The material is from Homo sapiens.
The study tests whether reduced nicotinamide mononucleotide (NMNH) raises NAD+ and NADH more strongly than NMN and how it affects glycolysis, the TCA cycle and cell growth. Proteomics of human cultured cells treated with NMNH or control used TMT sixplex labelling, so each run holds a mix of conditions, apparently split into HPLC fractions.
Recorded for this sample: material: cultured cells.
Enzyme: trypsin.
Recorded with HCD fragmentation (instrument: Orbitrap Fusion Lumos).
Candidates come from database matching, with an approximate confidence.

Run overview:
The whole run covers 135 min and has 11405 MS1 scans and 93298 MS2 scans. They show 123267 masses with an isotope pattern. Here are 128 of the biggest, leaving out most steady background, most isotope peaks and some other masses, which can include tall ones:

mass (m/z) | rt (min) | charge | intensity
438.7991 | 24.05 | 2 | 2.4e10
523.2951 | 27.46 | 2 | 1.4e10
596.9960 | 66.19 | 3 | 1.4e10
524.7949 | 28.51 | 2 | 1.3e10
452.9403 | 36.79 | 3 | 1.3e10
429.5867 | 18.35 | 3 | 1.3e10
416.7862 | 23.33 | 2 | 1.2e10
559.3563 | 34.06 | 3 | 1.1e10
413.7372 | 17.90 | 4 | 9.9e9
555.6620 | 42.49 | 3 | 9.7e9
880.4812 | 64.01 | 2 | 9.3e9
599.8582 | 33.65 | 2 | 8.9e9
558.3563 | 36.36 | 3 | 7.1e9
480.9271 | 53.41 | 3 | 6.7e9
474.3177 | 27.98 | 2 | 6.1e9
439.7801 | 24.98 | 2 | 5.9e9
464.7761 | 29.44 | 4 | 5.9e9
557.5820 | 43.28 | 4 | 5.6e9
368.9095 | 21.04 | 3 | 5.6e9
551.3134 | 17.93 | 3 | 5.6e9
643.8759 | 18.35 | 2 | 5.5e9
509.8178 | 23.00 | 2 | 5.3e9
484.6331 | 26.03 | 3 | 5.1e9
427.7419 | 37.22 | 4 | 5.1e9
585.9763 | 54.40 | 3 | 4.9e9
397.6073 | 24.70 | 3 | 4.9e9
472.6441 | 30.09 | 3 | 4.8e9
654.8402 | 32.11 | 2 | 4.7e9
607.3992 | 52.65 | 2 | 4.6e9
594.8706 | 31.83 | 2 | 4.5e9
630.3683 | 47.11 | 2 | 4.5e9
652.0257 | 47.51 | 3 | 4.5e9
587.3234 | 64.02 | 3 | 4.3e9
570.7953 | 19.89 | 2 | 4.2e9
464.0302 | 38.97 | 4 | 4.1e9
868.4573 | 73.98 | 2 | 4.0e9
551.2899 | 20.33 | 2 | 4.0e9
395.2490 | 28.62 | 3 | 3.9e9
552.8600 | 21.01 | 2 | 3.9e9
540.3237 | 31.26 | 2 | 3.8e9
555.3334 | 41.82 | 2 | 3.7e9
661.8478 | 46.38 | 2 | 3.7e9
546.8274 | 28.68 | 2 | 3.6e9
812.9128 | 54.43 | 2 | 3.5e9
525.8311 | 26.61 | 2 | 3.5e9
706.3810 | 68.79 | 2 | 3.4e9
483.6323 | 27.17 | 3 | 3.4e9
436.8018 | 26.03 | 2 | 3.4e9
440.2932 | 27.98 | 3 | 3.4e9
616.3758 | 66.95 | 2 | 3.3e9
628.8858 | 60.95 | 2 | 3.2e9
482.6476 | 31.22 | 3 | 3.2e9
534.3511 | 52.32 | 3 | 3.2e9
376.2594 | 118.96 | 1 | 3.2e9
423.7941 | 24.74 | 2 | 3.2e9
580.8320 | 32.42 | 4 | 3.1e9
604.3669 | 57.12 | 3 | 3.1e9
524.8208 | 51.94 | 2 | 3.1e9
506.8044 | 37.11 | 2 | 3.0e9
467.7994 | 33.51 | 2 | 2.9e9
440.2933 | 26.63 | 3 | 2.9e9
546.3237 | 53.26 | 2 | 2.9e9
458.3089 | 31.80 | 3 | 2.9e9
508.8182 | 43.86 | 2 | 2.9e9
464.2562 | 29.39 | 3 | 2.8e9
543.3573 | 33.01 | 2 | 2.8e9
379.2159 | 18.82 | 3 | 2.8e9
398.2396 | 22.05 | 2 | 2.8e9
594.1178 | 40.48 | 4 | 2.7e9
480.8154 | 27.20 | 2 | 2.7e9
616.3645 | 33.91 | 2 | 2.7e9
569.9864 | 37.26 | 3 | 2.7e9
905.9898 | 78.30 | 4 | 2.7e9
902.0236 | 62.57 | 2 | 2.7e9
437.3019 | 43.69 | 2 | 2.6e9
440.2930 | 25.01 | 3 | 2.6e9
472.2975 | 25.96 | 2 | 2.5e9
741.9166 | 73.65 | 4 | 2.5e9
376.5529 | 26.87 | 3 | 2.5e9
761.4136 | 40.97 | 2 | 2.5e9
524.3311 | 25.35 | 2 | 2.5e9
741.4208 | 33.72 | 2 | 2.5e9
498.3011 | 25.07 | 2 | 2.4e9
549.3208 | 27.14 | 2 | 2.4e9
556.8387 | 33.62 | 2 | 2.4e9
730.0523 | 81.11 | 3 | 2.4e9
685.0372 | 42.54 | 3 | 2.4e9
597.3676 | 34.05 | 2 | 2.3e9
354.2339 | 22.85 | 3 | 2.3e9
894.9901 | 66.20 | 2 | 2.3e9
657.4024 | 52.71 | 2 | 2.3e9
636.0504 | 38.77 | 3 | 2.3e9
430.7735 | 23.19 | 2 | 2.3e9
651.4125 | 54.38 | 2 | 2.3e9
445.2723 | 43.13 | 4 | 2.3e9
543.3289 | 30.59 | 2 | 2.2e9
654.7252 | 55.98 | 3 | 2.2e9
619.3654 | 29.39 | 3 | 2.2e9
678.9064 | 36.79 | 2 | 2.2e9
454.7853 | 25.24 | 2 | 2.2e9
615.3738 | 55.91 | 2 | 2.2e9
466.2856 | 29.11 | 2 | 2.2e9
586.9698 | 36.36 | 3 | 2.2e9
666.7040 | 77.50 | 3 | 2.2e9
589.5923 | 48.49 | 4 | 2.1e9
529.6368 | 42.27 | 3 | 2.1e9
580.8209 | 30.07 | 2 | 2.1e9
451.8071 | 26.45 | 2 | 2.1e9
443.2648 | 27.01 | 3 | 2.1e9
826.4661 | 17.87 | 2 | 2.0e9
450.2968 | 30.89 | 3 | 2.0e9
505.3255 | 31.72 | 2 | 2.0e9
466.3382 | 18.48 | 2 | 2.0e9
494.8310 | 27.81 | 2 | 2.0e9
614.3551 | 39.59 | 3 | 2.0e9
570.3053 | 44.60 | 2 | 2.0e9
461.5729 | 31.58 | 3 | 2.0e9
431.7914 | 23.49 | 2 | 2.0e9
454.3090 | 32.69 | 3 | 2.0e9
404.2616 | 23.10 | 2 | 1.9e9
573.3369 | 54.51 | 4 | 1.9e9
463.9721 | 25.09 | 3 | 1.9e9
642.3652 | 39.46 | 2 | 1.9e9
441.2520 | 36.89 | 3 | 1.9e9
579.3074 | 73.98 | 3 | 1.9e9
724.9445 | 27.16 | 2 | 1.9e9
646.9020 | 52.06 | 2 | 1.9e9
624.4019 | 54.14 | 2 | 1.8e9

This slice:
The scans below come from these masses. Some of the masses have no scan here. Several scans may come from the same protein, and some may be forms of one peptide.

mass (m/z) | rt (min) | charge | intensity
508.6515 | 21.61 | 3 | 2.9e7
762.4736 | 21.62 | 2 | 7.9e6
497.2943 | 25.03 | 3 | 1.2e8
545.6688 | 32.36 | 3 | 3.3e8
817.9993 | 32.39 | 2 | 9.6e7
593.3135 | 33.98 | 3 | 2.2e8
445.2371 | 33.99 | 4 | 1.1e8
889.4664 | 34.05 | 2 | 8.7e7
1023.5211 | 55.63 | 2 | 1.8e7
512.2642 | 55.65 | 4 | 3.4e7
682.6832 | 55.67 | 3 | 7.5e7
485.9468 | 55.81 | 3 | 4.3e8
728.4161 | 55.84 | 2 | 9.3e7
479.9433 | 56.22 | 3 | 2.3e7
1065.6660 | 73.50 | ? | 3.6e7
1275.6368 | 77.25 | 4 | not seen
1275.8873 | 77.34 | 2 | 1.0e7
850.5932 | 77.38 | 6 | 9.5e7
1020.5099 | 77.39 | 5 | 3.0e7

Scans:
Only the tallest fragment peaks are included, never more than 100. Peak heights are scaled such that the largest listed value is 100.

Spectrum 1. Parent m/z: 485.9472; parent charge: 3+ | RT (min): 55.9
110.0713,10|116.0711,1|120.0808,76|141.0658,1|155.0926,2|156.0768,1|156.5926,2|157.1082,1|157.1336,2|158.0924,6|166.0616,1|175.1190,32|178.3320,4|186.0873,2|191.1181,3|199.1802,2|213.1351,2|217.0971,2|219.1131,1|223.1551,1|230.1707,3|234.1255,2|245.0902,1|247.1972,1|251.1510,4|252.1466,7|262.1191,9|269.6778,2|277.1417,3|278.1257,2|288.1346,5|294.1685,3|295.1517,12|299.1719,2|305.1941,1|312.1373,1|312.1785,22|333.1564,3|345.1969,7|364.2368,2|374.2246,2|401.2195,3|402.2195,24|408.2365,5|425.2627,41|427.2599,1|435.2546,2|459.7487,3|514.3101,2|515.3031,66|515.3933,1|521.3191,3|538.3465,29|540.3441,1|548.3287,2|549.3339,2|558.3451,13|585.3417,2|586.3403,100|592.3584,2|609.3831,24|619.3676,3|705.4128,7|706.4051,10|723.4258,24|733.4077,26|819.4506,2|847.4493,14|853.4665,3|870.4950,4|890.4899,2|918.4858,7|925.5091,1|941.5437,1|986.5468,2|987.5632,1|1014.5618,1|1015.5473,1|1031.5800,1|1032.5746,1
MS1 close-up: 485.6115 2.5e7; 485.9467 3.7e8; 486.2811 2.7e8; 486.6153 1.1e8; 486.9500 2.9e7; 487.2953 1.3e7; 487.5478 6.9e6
Matches: {"[+229.1629]-DGLAFNALIHR": 0.99}
Protein: Alpha-actinin-4 (ACTN4, O43707) (or a close relative)
Peaks accounted for: 110.0713 immonium H; 120.0808 immonium F; 156.5926 y2++; 157.1082 y1-H2O; 158.0924 y1-NH3; 175.1190 y1; 186.0873 internal NA; 191.1181 internal AF-CO; 213.1351 y3++; 219.1131 internal AF; 223.1551 internal IH-CO; 230.1707 intact tag; 234.1255 internal FN-CO; 251.1510 internal IH; 262.1191 internal FN; 269.6778 y4++; 294.1685 y2-H2O; 295.1517 y2-NH3; 299.1719 internal NAL; 305.1941 y5++; 312.1785 y2; 333.1564 internal AFN; 345.1969 b1; 364.2368 internal LIH; 374.2246 a2; 402.2195 b2; 408.2365 y3-NH3; 425.2627 y3; 515.3031 b3; 521.3191 y4-NH3; 538.3465 y4; 558.3451 a4; 586.3403 b4; 592.3584 y5-NH3; 609.3831 y5; 705.4128 a5; 706.4051 y6-NH3; 723.4258 y6; 733.4077 b5; 847.4493 b6; 853.4665 y7-NH3; 870.4950 y7; 890.4899 a7; 918.4858 b7; 1031.5800 b8; 1032.5746 b8 13C

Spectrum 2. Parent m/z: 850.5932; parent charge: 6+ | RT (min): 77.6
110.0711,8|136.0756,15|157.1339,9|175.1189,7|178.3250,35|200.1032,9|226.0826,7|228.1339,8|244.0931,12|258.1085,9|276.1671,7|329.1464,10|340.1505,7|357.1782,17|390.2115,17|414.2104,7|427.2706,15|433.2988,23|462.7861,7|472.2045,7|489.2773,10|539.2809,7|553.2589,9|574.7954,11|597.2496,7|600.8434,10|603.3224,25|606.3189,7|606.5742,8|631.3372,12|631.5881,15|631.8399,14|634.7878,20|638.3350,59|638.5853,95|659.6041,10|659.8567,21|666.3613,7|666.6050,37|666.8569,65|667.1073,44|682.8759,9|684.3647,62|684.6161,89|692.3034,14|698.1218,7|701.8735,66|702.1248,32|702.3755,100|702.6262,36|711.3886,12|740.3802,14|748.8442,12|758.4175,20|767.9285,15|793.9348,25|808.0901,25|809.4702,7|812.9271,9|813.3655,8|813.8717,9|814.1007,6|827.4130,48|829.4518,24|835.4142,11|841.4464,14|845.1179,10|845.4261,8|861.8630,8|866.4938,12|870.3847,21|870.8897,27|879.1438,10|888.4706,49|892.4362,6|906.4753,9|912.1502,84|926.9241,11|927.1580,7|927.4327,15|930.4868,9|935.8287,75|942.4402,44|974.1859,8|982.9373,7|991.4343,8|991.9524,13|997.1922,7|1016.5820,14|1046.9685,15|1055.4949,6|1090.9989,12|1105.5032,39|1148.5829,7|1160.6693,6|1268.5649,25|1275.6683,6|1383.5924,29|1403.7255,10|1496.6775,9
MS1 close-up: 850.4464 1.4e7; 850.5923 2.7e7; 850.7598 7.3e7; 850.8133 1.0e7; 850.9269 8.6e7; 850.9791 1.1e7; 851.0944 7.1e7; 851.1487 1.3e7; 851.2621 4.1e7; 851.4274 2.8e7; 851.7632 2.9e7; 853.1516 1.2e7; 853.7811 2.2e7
Matches: {"[+229.1629]-K[+229.1629]HEAFESDLAAHQDRVEQIAAIAQELNELDYYDSHNVNTR": 0.99}
Protein: Alpha-actinin-4 (ACTN4, O43707)
Peaks accounted for: 110.0711 immonium H; 136.0756 immonium Y; 175.1189 y1; 200.1032 internal AQ; 228.1339 internal LN; 244.0931 internal QD; 258.1085 internal EQ; 276.1671 y2; 329.1464 internal AQE; 357.1782 internal VEQ; 390.2115 y3; 414.2104 y7++; 427.2706 b3++; 462.7861 b4++; 472.2045 internal NELD; 489.2773 y4; 553.2589 y9++; 600.8434 b6++; 603.3224 y5; 634.7878 y10++; 692.3034 y11++; 701.8735 b8++; 702.3755 b8++ 13C; 740.3802 y6; 748.8442 y12++; 758.4175 b9++; 793.9348 b10++; 808.0901 b17+++; 813.3655 y13++; 813.8717 y13++ 13C; 827.4130 y7; 829.4518 b11++; 870.3847 y14++; 870.8897 y14++ 13C; 888.4706 b19+++; 912.1502 b20+++; 926.9241 y15++; 927.4327 y15++ 13C; 935.8287 b21+++; 942.4402 y8; 982.9373 y16-NH3++; 1046.9685 y17-NH3++; 1090.9989 y18++; 1105.5032 y9; 1268.5649 y10; 1275.6683 b18++; 1383.5924 y11; 1496.6775 y12

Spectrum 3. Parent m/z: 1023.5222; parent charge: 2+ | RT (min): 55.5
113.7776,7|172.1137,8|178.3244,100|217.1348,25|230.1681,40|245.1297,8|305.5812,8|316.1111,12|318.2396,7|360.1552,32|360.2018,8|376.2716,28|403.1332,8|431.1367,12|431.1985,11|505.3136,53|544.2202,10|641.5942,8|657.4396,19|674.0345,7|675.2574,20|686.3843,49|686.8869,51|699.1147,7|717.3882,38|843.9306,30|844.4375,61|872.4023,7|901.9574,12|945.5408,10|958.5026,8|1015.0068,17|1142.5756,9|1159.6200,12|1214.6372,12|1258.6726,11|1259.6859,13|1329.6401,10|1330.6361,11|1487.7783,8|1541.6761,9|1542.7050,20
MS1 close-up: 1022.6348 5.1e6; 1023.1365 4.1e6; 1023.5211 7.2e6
Matches: {"MLDAEDIVNTARPDEK[+229.1629]": 0.99}
Protein: Alpha-actinin-4 (ACTN4, O43707)
Peaks accounted for: 217.1348 a2; 230.1681 intact tag; 245.1297 b2; 316.1111 internal DAE; 360.1552 b3; 376.2716 y1; 431.1367 internal DAED; 431.1985 b4; 505.3136 y2; 675.2574 b6; 686.3843 y10++; 686.8869 y10++ 13C; 717.3882 y4; 843.9306 y13++; 1015.0068 prec-NH3++; 1142.5756 y8-NH3; 1159.6200 y8; 1258.6726 y9; 1259.6859 y9 13C; 1329.6401 b12; 1330.6361 b12 13C

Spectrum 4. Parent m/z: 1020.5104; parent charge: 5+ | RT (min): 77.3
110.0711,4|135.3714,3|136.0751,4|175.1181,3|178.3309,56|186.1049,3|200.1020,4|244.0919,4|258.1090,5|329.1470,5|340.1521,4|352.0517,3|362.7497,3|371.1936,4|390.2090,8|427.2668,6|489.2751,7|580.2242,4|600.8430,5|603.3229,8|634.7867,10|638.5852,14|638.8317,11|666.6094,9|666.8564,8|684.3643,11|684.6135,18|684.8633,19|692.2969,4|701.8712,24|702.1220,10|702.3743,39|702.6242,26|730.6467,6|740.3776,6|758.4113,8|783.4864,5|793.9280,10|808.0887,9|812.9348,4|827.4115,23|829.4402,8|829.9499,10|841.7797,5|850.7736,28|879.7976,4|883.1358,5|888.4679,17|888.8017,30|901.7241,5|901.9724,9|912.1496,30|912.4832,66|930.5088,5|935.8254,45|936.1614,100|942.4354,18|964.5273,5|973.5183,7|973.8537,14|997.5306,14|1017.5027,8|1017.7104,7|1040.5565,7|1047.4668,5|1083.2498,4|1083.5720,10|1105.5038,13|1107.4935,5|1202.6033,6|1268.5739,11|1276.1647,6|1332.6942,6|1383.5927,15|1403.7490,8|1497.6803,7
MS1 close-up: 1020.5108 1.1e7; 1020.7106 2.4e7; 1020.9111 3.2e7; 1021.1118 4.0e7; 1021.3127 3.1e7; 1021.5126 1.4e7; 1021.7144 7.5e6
The same neutral mass as scan 2, at another charge and at about the same time. Recurring here: scan 2's y6, y7, y8, y9, y10, y10++, y11 and y11++.
Matches: {"[+229.1629]-K[+229.1629]HEAFESDLAAHQDRVEQIAAIAQELNELDYYDSHNVNTR": 0.99}
Protein: Alpha-actinin-4 (ACTN4, O43707)
Peaks accounted for: 110.0711 immonium H; 136.0751 immonium Y; 175.1181 y1; 329.1470 internal AQE; 362.7497 b2++; 371.1936 internal EQI; 390.2090 y3; 427.2668 b3++; 489.2751 y4; 600.8430 b6++; 603.3229 y5; 634.7867 y10++; 692.2969 y11++; 701.8712 b8++; 702.3743 b8++ 13C; 740.3776 y6; 758.4113 b9++; 793.9280 b10++; 808.0887 b17+++; 827.4115 y7; 829.4402 b11++; 850.7736 b18+++; 888.4679 b19+++; 888.8017 b19+++ 13C; 912.1496 b20+++; 912.4832 b20+++ 13C; 935.8254 b21+++; 936.1614 b21+++ 13C; 942.4354 y8; 973.5183 b22+++; 973.8537 b22+++ 13C; 1105.5038 y9; 1268.5739 y10; 1383.5927 y11

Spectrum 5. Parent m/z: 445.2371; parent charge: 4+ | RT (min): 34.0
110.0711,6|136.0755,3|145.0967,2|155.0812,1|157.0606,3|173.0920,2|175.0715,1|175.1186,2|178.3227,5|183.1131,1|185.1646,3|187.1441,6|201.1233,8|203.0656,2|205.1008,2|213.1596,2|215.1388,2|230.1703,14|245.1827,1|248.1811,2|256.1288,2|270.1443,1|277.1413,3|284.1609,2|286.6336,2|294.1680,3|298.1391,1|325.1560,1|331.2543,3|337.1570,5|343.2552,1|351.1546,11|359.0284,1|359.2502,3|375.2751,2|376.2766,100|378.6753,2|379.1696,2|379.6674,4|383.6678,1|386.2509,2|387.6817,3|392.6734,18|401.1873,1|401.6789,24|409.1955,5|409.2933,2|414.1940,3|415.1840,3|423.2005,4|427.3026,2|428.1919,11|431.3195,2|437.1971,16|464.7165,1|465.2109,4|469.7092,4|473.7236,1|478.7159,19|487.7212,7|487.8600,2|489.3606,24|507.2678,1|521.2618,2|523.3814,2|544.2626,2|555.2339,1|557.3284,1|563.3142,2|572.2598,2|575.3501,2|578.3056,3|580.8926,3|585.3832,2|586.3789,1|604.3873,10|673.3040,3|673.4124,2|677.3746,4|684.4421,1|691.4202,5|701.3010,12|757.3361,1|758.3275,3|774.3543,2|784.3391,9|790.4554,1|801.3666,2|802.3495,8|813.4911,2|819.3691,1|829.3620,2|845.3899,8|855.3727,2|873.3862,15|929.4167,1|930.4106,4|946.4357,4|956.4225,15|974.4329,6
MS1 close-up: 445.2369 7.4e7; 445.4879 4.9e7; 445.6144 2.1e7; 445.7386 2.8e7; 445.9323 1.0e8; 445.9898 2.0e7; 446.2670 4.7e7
Matches: {"HRDYETATLSDIK[+229.1629]": 0.99}
Protein: Alpha-actinin-4 (ACTN4, O43707)
Peaks accounted for: 110.0711 immonium H; 136.0755 immonium Y; 145.0967 internal TA-CO; 155.0812 internal TA-H2O; 173.0920 internal TA; 175.0715 internal SD-CO; 183.1131 internal LS-H2O; 187.1441 internal TL-CO; 201.1233 internal LS; 203.0656 internal SD; 205.1008 b3++; 215.1388 internal TL; 230.1703 intact tag; 245.1827 y2++; 277.1413 b2-NH3; 286.6336 b4++; 294.1680 b2; 351.1546 b5++; 359.2502 y1-NH3; 376.2766 y1; 392.6734 b6-H2O++; 401.6789 b6++; 409.1955 b3; 428.1919 b7-H2O++; 437.1971 b7++; 478.7159 b8-H2O++; 487.7212 b8++; 489.3606 y2; 544.2626 b9++; 555.2339 b4-NH3; 572.2598 b4; 586.3789 y3-H2O; 604.3873 y3; 673.3040 a5; 673.4124 y4-H2O; 691.4202 y4; 701.3010 b5; 774.3543 a6; 784.3391 b6-H2O; 802.3495 b6; 845.3899 a7; 855.3727 b7-H2O; 873.3862 b7; 946.4357 a8; 956.4225 b8-H2O; 974.4329 b8

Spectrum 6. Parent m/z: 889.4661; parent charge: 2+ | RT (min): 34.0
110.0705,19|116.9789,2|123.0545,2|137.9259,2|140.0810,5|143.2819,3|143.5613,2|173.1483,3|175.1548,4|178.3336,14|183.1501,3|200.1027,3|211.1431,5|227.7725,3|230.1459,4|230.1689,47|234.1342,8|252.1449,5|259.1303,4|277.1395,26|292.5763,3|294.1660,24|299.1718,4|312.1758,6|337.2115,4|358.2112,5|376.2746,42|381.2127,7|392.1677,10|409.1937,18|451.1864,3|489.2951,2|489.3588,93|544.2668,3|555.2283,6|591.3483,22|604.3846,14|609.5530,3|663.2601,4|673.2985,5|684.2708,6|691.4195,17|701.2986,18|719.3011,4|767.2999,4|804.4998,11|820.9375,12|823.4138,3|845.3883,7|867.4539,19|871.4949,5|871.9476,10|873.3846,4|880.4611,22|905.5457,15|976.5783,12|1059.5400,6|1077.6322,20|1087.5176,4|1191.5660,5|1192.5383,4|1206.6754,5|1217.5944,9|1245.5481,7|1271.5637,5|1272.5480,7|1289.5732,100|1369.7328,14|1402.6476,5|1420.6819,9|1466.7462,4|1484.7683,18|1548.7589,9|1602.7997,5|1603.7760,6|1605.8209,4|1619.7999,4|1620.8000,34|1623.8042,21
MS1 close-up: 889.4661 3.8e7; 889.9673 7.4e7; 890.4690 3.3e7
Same neutral mass as scan 5, in a different charge state and at about the same time. Recurring here: scan 5's b3, b5, b7, b9++, y1, y2, y3 and y4.
Matches: {"HRDYETATLSDIK[+229.1629]": 0.99}
Protein: Alpha-actinin-4 (ACTN4, O43707)
Peaks accounted for: 110.0705 immonium H; 230.1689 intact tag; 277.1395 b2-NH3; 294.1660 b2; 376.2746 y1; 392.1677 b3-NH3; 409.1937 b3; 489.3588 y2; 544.2668 b9++; 555.2283 b4-NH3; 604.3846 y3; 684.2708 b5-NH3; 691.4195 y4; 701.2986 b5; 804.4998 y5; 820.9375 y12++; 845.3883 a7; 873.3846 b7; 880.4611 prec-H2O++; 905.5457 y6; 976.5783 y7; 1077.6322 y8; 1087.5176 b9; 1206.6754 y9; 1271.5637 b11-H2O; 1272.5480 b11-NH3; 1289.5732 b11; 1369.7328 y10; 1402.6476 b12; 1466.7462 y11-H2O; 1484.7683 y11

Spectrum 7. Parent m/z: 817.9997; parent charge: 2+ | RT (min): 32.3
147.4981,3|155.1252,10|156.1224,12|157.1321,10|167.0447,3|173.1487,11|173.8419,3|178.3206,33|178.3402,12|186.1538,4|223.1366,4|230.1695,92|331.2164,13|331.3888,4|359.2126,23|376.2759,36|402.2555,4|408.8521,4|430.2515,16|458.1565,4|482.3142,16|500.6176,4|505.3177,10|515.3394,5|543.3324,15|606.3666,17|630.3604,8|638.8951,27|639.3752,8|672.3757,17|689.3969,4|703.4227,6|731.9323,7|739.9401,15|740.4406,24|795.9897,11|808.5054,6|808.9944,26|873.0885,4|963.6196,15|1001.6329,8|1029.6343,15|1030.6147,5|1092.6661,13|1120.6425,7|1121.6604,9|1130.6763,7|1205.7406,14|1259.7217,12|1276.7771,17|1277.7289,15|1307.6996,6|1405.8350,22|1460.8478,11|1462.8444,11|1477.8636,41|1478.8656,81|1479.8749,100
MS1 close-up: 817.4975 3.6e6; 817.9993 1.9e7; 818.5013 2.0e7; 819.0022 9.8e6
Matches: {"[+229.1629]-EALEK[+229.1629]TEK[+229.1629]": 0.99}
Protein: Alpha-actinin-4 (ACTN4, O43707)
Peaks accounted for: 230.1695 intact tag; 331.2164 a1; 359.2126 b1; 376.2759 y1; 402.2555 a2; 430.2515 b2; 482.3142 y4++; 505.3177 y2; 515.3394 a3; 543.3324 b3; 606.3666 y3; 630.3604 b7++; 638.8951 y7++; 672.3757 b4; 808.9944 prec-H2O++; 963.6196 y4; 1001.6329 a5; 1029.6343 b5; 1092.6661 y5; 1130.6763 b6; 1205.7406 y6; 1259.7217 b7; 1276.7771 y7

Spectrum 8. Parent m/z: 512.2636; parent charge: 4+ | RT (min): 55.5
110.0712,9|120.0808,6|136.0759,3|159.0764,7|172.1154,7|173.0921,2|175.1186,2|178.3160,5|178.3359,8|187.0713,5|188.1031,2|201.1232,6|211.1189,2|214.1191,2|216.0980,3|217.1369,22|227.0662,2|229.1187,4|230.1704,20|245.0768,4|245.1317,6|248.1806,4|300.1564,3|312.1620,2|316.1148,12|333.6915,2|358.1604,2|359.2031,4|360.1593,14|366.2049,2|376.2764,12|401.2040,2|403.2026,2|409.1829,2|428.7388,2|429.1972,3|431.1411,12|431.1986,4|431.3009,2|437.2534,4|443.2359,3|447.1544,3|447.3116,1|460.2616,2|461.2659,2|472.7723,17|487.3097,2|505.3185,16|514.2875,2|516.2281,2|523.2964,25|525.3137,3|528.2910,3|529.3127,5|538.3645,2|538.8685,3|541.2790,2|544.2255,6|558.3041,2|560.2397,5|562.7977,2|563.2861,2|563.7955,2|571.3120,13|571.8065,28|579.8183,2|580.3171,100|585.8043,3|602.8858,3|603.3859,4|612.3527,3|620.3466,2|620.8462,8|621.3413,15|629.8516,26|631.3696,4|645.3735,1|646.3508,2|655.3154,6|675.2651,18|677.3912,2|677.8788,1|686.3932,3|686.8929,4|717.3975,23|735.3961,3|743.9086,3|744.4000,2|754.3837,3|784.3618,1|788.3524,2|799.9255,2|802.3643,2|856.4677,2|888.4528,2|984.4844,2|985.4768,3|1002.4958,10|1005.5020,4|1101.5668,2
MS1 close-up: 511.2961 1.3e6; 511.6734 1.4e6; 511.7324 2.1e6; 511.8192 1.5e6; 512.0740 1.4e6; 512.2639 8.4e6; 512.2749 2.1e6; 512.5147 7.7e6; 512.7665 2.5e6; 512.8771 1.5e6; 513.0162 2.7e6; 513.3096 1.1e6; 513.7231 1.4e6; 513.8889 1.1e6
The same neutral mass as scan 3, in a different charge state and at about the same time. The peaks in common include that scan's b2, b3, b4, b6, y1, y2, y4 and y10++.
Matches: {"MLDAEDIVNTARPDEK[+229.1629]": 0.99}
Protein: Alpha-actinin-4 (ACTN4, O43707)
Peaks accounted for: 159.0764 internal DA-CO; 173.0921 internal TA; 187.0713 internal DA; 188.1031 internal NT-CO; 201.1232 internal LD-CO; 214.1191 internal VN; 216.0980 internal NT; 217.1369 a2; 227.0662 internal ED-H2O; 229.1187 internal LD; 230.1704 intact tag; 245.0768 internal ED; 245.1317 b2; 300.1564 internal LDA; 316.1148 internal DAE; 358.1604 internal EDI; 359.2031 y4++; 360.1593 b3; 376.2764 y1; 403.2026 a4; 428.7388 y5-NH3++; 429.1972 internal LDAE; 431.1411 internal DAED; 431.1986 b4; 437.2534 y5++; 443.2359 internal NTAR; 472.7723 y6++; 487.3097 y2-H2O; 505.3185 y2; 514.2875 y7-H2O++; 523.2964 y7++; 560.2397 b5; 571.3120 y8-H2O++; 571.8065 y8-NH3++; 580.3171 y8++; 620.3466 y3; 620.8462 y9-H2O++; 621.3413 y9-NH3++; 629.8516 y9++; 675.2651 b6; 677.3912 y10-H2O++; 677.8788 y10-NH3++; 686.3932 y10++; 686.8929 y10++ 13C; 717.3975 y4; 735.3961 y11-NH3++; 743.9086 y11++; 788.3524 b7; 856.4677 y5-NH3

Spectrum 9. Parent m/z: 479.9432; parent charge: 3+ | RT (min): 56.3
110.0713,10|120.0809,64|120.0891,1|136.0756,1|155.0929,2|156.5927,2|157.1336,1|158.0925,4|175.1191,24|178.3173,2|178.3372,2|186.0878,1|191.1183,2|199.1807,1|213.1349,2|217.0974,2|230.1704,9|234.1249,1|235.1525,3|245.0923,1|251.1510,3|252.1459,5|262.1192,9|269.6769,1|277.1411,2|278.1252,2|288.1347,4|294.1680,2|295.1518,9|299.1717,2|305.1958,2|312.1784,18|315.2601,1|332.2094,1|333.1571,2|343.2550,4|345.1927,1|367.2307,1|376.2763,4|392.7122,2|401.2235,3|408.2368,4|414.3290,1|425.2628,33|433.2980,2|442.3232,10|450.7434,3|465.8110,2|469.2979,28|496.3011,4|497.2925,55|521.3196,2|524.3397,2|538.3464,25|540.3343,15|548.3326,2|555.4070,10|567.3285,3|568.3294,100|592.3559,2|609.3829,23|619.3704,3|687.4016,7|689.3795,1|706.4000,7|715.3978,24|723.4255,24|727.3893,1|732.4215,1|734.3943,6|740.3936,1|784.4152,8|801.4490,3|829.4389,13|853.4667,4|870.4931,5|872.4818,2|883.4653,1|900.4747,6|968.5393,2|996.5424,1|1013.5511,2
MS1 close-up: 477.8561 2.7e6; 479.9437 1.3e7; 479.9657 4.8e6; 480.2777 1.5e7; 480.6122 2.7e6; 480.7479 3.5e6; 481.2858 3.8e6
Relative to scan 1, this peptide measures about 18.01 Da lighter. Shared peaks include that scan's y3, y3++, y4, y4++, y5, y5++, y6 and y7. Shifted by that mass: that scan's b3 to 497.2925, b4 to 568.3294, b5 to 715.3978, b6 to 829.4389, b7 to 900.4747.
Matches: {"[+229.1629]-D[-18.0106]GLAFNALIHR": 0.75, "none of these": 0.25}
Protein: Alpha-actinin-4 (ACTN4, O43707) (or a close relative), if the peptide is right
Peaks accounted for: 110.0713 immonium H; 120.0809 immonium F; 156.5927 y2++; 158.0925 y1-NH3; 175.1191 y1; 186.0878 internal NA; 213.1349 y3++; 230.1704 intact tag; 234.1249 internal FN-CO; 251.1510 internal IH; 262.1192 internal FN; 269.6769 y4++; 294.1680 y2-H2O; 295.1518 y2-NH3; 299.1717 internal NAL; 305.1958 y5++; 312.1784 y2; 333.1571 internal AFN; 408.2368 y3-NH3; 425.2628 y3; 469.2979 a3; 497.2925 b3; 521.3196 y4-NH3; 538.3464 y4; 540.3343 a4; 568.3294 b4; 592.3559 y5-NH3; 609.3829 y5; 687.4016 a5; 706.4000 y6-NH3; 715.3978 b5; 723.4255 y6; 801.4490 a6; 829.4389 b6; 853.4667 y7-NH3; 870.4931 y7; 872.4818 a7; 900.4747 b7; 996.5424 b8-NH3

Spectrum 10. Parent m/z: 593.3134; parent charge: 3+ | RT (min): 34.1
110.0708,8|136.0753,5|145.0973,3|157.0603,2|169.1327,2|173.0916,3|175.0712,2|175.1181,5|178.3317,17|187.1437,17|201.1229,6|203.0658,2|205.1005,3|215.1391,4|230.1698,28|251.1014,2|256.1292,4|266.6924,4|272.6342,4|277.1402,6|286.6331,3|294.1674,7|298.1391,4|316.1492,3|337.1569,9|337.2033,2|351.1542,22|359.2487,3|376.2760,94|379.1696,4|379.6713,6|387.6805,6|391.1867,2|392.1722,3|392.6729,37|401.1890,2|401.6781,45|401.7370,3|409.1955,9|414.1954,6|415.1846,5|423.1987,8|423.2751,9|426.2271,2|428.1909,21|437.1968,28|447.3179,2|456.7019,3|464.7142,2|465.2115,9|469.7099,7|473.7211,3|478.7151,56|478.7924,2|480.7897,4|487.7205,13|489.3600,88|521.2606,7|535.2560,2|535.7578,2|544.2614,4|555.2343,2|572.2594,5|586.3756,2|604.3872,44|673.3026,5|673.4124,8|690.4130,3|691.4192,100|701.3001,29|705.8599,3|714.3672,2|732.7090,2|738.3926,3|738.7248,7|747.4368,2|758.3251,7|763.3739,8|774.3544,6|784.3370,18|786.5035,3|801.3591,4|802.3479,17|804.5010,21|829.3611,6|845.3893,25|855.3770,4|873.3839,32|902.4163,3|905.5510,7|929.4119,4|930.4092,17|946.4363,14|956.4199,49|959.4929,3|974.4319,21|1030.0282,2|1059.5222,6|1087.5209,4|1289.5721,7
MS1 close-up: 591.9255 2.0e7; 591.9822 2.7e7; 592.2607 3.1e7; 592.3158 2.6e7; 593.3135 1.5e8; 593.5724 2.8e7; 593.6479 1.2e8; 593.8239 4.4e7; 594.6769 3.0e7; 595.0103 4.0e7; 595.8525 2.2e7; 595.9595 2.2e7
The same neutral mass as scan 6, at another charge and at about the same time. Recurring here: scan 6's b9++, b11, y1, y2, y3, y4, y5 and y6.
Matches: {"HRDYETATLSDIK[+229.1629]": 0.99}
Protein: Alpha-actinin-4 (ACTN4, O43707)
Peaks accounted for: 110.0708 immonium H; 136.0753 immonium Y; 145.0973 internal TA-CO; 173.0916 internal TA; 175.0712 internal SD-CO; 187.1437 internal TL-CO; 201.1229 internal LS; 203.0658 internal SD; 205.1005 b3++; 215.1391 internal TL; 230.1698 intact tag; 277.1402 b2-NH3; 286.6331 b4++; 294.1674 b2; 298.1391 internal LSD-H2O; 316.1492 internal LSD; 351.1542 b5++; 359.2487 y1-NH3; 376.2760 y1; 391.1867 b3-H2O; 392.1722 b3-NH3; 392.6729 b6-H2O++; 401.6781 b6++; 409.1955 b3; 428.1909 b7-H2O++; 437.1968 b7++; 478.7151 b8-H2O++; 487.7205 b8++; 489.3600 y2; 535.2560 b9-H2O++; 535.7578 b9-H2O++ 13C; 544.2614 b9++; 555.2343 b4-NH3; 572.2594 b4; 586.3756 y3-H2O; 604.3872 y3; 673.3026 a5; 673.4124 y4-H2O; 691.4192 y4; 701.3001 b5; 774.3544 a6; 784.3370 b6-H2O; 802.3479 b6; 804.5010 y5; 845.3893 a7; 855.3770 b7-H2O; 873.3839 b7; 905.5510 y6; 946.4363 a8; 956.4199 b8-H2O; 974.4319 b8; 1059.5222 a9; 1087.5209 b9; 1289.5721 b11

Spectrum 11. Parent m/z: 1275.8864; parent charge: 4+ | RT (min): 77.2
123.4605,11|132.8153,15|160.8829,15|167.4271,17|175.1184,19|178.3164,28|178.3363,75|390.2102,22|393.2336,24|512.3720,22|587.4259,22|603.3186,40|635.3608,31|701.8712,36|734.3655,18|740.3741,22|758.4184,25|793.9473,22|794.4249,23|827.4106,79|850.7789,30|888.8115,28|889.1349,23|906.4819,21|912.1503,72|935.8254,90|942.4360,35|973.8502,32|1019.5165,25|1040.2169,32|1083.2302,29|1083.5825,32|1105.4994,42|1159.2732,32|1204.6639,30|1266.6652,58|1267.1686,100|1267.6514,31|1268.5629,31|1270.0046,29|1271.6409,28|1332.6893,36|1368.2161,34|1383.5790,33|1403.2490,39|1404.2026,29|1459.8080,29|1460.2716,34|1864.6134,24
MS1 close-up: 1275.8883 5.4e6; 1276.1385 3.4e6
Matches: {"[+229.1629]-K[+229.1629]HEAFESDLAAHQDRVEQ[+0.9840]IAAIAQELNELDYYDSHNVNTR at M+1": 0.45, "[+229.1629]-K[+229.1629]HEAFESDLAAHQ[+0.9840]DRVEQIAAIAQELNELDYYDSHNVNTR at M+1": 0.20, "[+229.1629]-K[+229.1629]HEAFESDLAAHQDRVEQIAAIAQELNELDYYDSHNVNTR at M+2": 0.20, "none of these": 0.15}
Deamidation and a 13C precursor both add about 1 Da.
Protein: Alpha-actinin-4 (ACTN4, O43707)
Peaks accounted for (top candidate): 175.1184 y1; 390.2102 y3; 587.4259 b1; 603.3186 y5; 635.3608 b7-H2O++; 701.8712 b8++; 740.3741 y6; 758.4184 b9++; 827.4106 y7; 942.4360 y8; 973.8502 b22+++; 1019.5165 b14++; 1040.2169 b24+++; 1083.2302 b25+++; 1105.4994 y9; 1267.6514 b18-NH3++; 1268.5629 y10; 1332.6893 b19++; 1368.2161 b20++; 1383.5790 y11; 1460.2716 b22++

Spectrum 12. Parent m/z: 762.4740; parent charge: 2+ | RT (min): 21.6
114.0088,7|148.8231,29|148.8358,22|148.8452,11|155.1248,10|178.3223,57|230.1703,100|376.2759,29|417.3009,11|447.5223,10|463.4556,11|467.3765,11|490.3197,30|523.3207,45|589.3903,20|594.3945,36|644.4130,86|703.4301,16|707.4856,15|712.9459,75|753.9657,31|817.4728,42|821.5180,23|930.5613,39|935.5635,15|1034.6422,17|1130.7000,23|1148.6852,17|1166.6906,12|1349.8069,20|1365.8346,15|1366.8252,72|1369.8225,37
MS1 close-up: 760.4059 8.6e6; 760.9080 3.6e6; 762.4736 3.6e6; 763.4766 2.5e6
Matches: {"VHK[+229.1629]INNVNK[+229.1629]": 0.99}
Protein: Alpha-actinin-4 (ACTN4, O43707)
Peaks accounted for: 230.1703 intact tag; 376.2759 y1; 490.3197 y2; 589.3903 y3; 594.3945 b3; 644.4130 y7++; 703.4301 y4; 707.4856 b4; 712.9459 y8++; 753.9657 prec-NH3++; 817.4728 y5; 821.5180 b5; 930.5613 y6; 935.5635 b6; 1034.6422 b7; 1148.6852 b8

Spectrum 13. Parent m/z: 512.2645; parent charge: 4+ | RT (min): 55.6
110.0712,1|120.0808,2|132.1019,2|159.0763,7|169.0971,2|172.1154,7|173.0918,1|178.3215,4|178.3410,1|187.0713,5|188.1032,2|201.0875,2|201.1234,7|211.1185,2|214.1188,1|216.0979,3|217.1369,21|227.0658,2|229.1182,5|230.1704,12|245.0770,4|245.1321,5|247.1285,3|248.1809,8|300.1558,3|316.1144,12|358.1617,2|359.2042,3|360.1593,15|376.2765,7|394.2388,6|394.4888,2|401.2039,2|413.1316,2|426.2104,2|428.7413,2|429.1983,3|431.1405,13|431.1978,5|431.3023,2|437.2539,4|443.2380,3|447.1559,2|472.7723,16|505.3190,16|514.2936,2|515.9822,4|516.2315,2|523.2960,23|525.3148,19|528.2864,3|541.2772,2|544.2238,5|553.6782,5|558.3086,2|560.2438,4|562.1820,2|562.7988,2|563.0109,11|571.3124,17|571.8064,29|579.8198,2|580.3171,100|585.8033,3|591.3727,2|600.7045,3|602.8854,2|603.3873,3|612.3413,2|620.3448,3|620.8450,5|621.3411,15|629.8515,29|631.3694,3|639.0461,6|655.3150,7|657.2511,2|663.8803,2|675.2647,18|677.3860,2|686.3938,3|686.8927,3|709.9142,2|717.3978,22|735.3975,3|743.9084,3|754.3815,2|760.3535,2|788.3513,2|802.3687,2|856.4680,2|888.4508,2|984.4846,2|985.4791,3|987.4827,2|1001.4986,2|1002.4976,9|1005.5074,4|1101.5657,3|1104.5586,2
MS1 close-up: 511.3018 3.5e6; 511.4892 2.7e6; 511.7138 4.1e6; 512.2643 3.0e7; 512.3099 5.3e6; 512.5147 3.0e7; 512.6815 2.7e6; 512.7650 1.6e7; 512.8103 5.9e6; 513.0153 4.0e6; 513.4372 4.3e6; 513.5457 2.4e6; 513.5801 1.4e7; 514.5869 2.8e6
The same neutral mass as scan 3, in a different charge state and at about the same time. Shared peaks include that scan's b2, b3, b4, b6, y1, y2, y4 and y10++.
Matches: {"MLDAEDIVNTARPDEK[+229.1629]": 0.99}
Protein: Alpha-actinin-4 (ACTN4, O43707)
Peaks accounted for: 159.0763 internal DA-CO; 173.0918 internal TA; 187.0713 internal DA; 188.1032 internal NT-CO; 201.0875 internal AE; 201.1234 internal LD-CO; 214.1188 internal VN; 216.0979 internal NT; 217.1369 a2; 227.0658 internal ED-H2O; 229.1182 internal LD; 230.1704 intact tag; 245.0770 internal ED; 245.1321 b2; 300.1558 internal LDA; 316.1144 internal DAE; 358.1617 internal EDI; 359.2042 y4++; 360.1593 b3; 376.2765 y1; 428.7413 y5-NH3++; 429.1983 internal LDAE; 431.1405 internal DAED; 431.1978 b4; 437.2539 y5++; 443.2380 internal NTAR; 472.7723 y6++; 505.3190 y2; 514.2936 y7-H2O++; 523.2960 y7++; 560.2438 b5; 571.3124 y8-H2O++; 571.8064 y8-NH3++; 580.3171 y8++; 620.3448 y3; 620.8450 y9-H2O++; 621.3411 y9-NH3++; 629.8515 y9++; 657.2511 b6-H2O; 675.2647 b6; 677.3860 y10-H2O++; 686.3938 y10++; 686.8927 y10++ 13C; 717.3978 y4; 735.3975 y11-NH3++; 743.9084 y11++; 760.3535 a7; 788.3513 b7; 856.4680 y5-NH3

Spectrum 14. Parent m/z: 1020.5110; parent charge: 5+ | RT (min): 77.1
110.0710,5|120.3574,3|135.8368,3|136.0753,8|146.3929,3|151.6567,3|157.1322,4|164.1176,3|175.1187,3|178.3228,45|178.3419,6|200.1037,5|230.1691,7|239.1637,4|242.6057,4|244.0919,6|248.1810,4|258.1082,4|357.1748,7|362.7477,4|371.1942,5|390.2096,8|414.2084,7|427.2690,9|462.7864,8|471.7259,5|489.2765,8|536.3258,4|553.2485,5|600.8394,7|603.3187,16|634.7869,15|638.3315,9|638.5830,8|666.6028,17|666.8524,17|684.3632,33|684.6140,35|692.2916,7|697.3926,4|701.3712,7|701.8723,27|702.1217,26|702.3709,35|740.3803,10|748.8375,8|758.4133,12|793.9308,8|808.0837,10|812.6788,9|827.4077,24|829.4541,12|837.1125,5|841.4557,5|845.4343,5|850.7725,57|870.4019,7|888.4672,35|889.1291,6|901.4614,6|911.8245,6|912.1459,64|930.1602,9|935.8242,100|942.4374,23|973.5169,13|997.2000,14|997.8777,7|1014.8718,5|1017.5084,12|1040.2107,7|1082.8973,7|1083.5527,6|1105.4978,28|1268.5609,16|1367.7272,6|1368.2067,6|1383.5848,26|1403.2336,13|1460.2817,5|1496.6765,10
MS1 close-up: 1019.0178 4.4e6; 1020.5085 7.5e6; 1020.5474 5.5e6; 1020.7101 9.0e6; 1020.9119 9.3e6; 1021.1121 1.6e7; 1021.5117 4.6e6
Same precursor as scan 4 and at about the same time. Shared peaks include that scan's y6, y7, y8, y9, y10, y10++, y11 and y11++.
Matches: {"[+229.1629]-K[+229.1629]HEAFESDLAAHQDRVEQIAAIAQELNELDYYDSHNVNTR": 0.99}
Protein: Alpha-actinin-4 (ACTN4, O43707)
Peaks accounted for: 110.0710 immonium H; 136.0753 immonium Y; 175.1187 y1; 200.1037 internal AQ; 230.1691 intact tag; 244.0919 internal QD; 258.1082 internal EQ; 357.1748 internal VEQ; 362.7477 b2++; 371.1942 internal EQI; 390.2096 y3; 414.2084 y7++; 427.2690 b3++; 462.7864 b4++; 471.7259 y8++; 489.2765 y4; 536.3258 b5++; 553.2485 y9++; 600.8394 b6++; 603.3187 y5; 634.7869 y10++; 692.2916 y11++; 701.8723 b8++; 702.3709 b8++ 13C; 740.3803 y6; 748.8375 y12++; 758.4133 b9++; 793.9308 b10++; 808.0837 b17+++; 827.4077 y7; 829.4541 b11++; 850.7725 b18+++; 888.4672 b19+++; 912.1459 b20+++; 935.8242 b21+++; 942.4374 y8; 973.5169 b22+++; 997.2000 b23+++; 1082.8973 b25+++; 1105.4978 y9; 1268.5609 y10; 1367.7272 b20++; 1383.5848 y11; 1403.2336 b21++; 1496.6765 y12

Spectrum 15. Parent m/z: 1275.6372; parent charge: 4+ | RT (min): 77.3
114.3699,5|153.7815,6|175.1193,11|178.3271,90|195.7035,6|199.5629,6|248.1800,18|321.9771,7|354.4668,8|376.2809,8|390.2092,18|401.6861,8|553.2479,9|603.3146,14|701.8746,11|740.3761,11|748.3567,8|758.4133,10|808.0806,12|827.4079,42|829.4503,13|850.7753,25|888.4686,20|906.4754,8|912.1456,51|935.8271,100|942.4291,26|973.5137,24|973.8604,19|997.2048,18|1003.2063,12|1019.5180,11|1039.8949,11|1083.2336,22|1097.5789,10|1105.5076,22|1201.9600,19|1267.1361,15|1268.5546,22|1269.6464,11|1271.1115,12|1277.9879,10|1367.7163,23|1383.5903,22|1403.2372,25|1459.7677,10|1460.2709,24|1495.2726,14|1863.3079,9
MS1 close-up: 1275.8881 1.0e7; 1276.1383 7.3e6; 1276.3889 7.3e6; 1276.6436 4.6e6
Matches: {"[+229.1629]-K[+229.1629]HEAFESDLAAHQDRVEQIAAIAQELNELDYYDSHNVNTR at M+1": 0.98}
Protein: Alpha-actinin-4 (ACTN4, O43707)
Peaks accounted for: 175.1193 y1; 390.2092 y3; 553.2479 y9++; 603.3146 y5; 701.8746 b8++; 740.3761 y6; 758.4133 b9++; 808.0806 b17+++; 827.4079 y7; 829.4503 b11++; 850.7753 b18+++; 888.4686 b19+++; 912.1456 b20+++; 935.8271 b21+++; 942.4291 y8; 973.5137 b22+++; 997.2048 b23+++; 1019.5180 b14++; 1039.8949 b24+++; 1097.5789 b15++; 1105.5076 y9; 1267.1361 b18-NH3++; 1268.5546 y10; 1271.1115 prec-NH3++++; 1367.7163 b20++; 1383.5903 y11; 1403.2372 b21++; 1459.7677 b22++; 1460.2709 b22++ 13C; 1495.2726 b23++

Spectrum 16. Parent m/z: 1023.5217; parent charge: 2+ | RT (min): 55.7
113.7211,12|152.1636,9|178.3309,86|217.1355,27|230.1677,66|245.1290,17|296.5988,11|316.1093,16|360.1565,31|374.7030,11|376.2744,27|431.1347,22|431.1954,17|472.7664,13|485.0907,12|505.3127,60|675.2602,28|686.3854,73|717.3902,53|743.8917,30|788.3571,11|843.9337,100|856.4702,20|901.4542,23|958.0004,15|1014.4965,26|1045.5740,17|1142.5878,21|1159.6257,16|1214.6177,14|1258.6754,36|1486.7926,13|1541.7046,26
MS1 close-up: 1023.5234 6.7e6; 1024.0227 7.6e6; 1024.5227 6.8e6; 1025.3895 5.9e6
Same neutral mass as scan 13, in a different charge state and at about the same time. Shared peaks include that scan's b4, b6, b7, y1, y2, y4, y10++ and y11++.
Matches: {"MLDAEDIVNTARPDEK[+229.1629]": 0.99}
Protein: Alpha-actinin-4 (ACTN4, O43707)
Peaks accounted for: 217.1355 a2; 230.1677 intact tag; 245.1290 b2; 316.1093 internal DAE; 360.1565 b3; 376.2744 y1; 431.1347 internal DAED; 431.1954 b4; 505.3127 y2; 675.2602 b6; 686.3854 y10++; 717.3902 y4; 743.8917 y11++; 788.3571 b7; 843.9337 y13++; 856.4702 y5-NH3; 901.4542 y14++; 958.0004 y15++; 1014.4965 prec-H2O++; 1045.5740 y7; 1142.5878 y8-NH3; 1159.6257 y8; 1258.6754 y9; 1486.7926 y11; 1541.7046 b14

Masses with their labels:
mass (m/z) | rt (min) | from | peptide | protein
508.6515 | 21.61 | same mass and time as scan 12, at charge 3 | VHK[+229.1629]INNVNK[+229.1629] | ACTN4
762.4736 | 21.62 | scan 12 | VHK[+229.1629]INNVNK[+229.1629] | ACTN4
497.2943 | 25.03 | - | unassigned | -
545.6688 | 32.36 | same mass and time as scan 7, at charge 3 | [+229.1629]-EALEK[+229.1629]TEK[+229.1629] | ACTN4
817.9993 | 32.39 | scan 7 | [+229.1629]-EALEK[+229.1629]TEK[+229.1629] | ACTN4
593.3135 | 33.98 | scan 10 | HRDYETATLSDIK[+229.1629] | ACTN4
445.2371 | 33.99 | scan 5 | HRDYETATLSDIK[+229.1629] | ACTN4
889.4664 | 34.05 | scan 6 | HRDYETATLSDIK[+229.1629] | ACTN4
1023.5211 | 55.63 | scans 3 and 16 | MLDAEDIVNTARPDEK[+229.1629] | ACTN4
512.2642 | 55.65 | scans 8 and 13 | MLDAEDIVNTARPDEK[+229.1629] | ACTN4
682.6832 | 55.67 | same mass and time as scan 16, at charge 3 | MLDAEDIVNTARPDEK[+229.1629] | ACTN4
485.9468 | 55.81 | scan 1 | [+229.1629]-DGLAFNALIHR | ACTN4 (or a close relative)
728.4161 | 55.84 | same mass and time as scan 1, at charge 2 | [+229.1629]-DGLAFNALIHR | ACTN4 (or a close relative)
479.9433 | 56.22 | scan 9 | [+229.1629]-D[-18.0106]GLAFNALIHR (uncertain) | ACTN4 (or a close relative), if the peptide is right
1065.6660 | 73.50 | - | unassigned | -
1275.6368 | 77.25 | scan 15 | [+229.1629]-K[+229.1629]HEAFESDLAAHQDRVEQIAAIAQELNELDYYDSHNVNTR at M+1 | ACTN4
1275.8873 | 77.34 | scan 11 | [+229.1629]-K[+229.1629]HEAFESDLAAHQDRVEQ[+0.9840]IAAIAQELNELDYYDSHNVNTR at M+1 (uncertain) | ACTN4
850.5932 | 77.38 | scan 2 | [+229.1629]-K[+229.1629]HEAFESDLAAHQDRVEQIAAIAQELNELDYYDSHNVNTR | ACTN4
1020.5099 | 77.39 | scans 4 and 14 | [+229.1629]-K[+229.1629]HEAFESDLAAHQDRVEQIAAIAQELNELDYYDSHNVNTR | ACTN4

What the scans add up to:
- Scans 1, 2, 3, 4, 5, 6, 7, 8, 10, 11, 12, 13, 14, 15 and 16: 6 peptides of Alpha-actinin-4 (ACTN4, O43707). These scans cover residues 106-114, 194-204, 240-255, 438-450, 455-494 and 514-521 of its 911 residues. 1 of the peptides could also come from a close relative. Scan 9 may belong here too.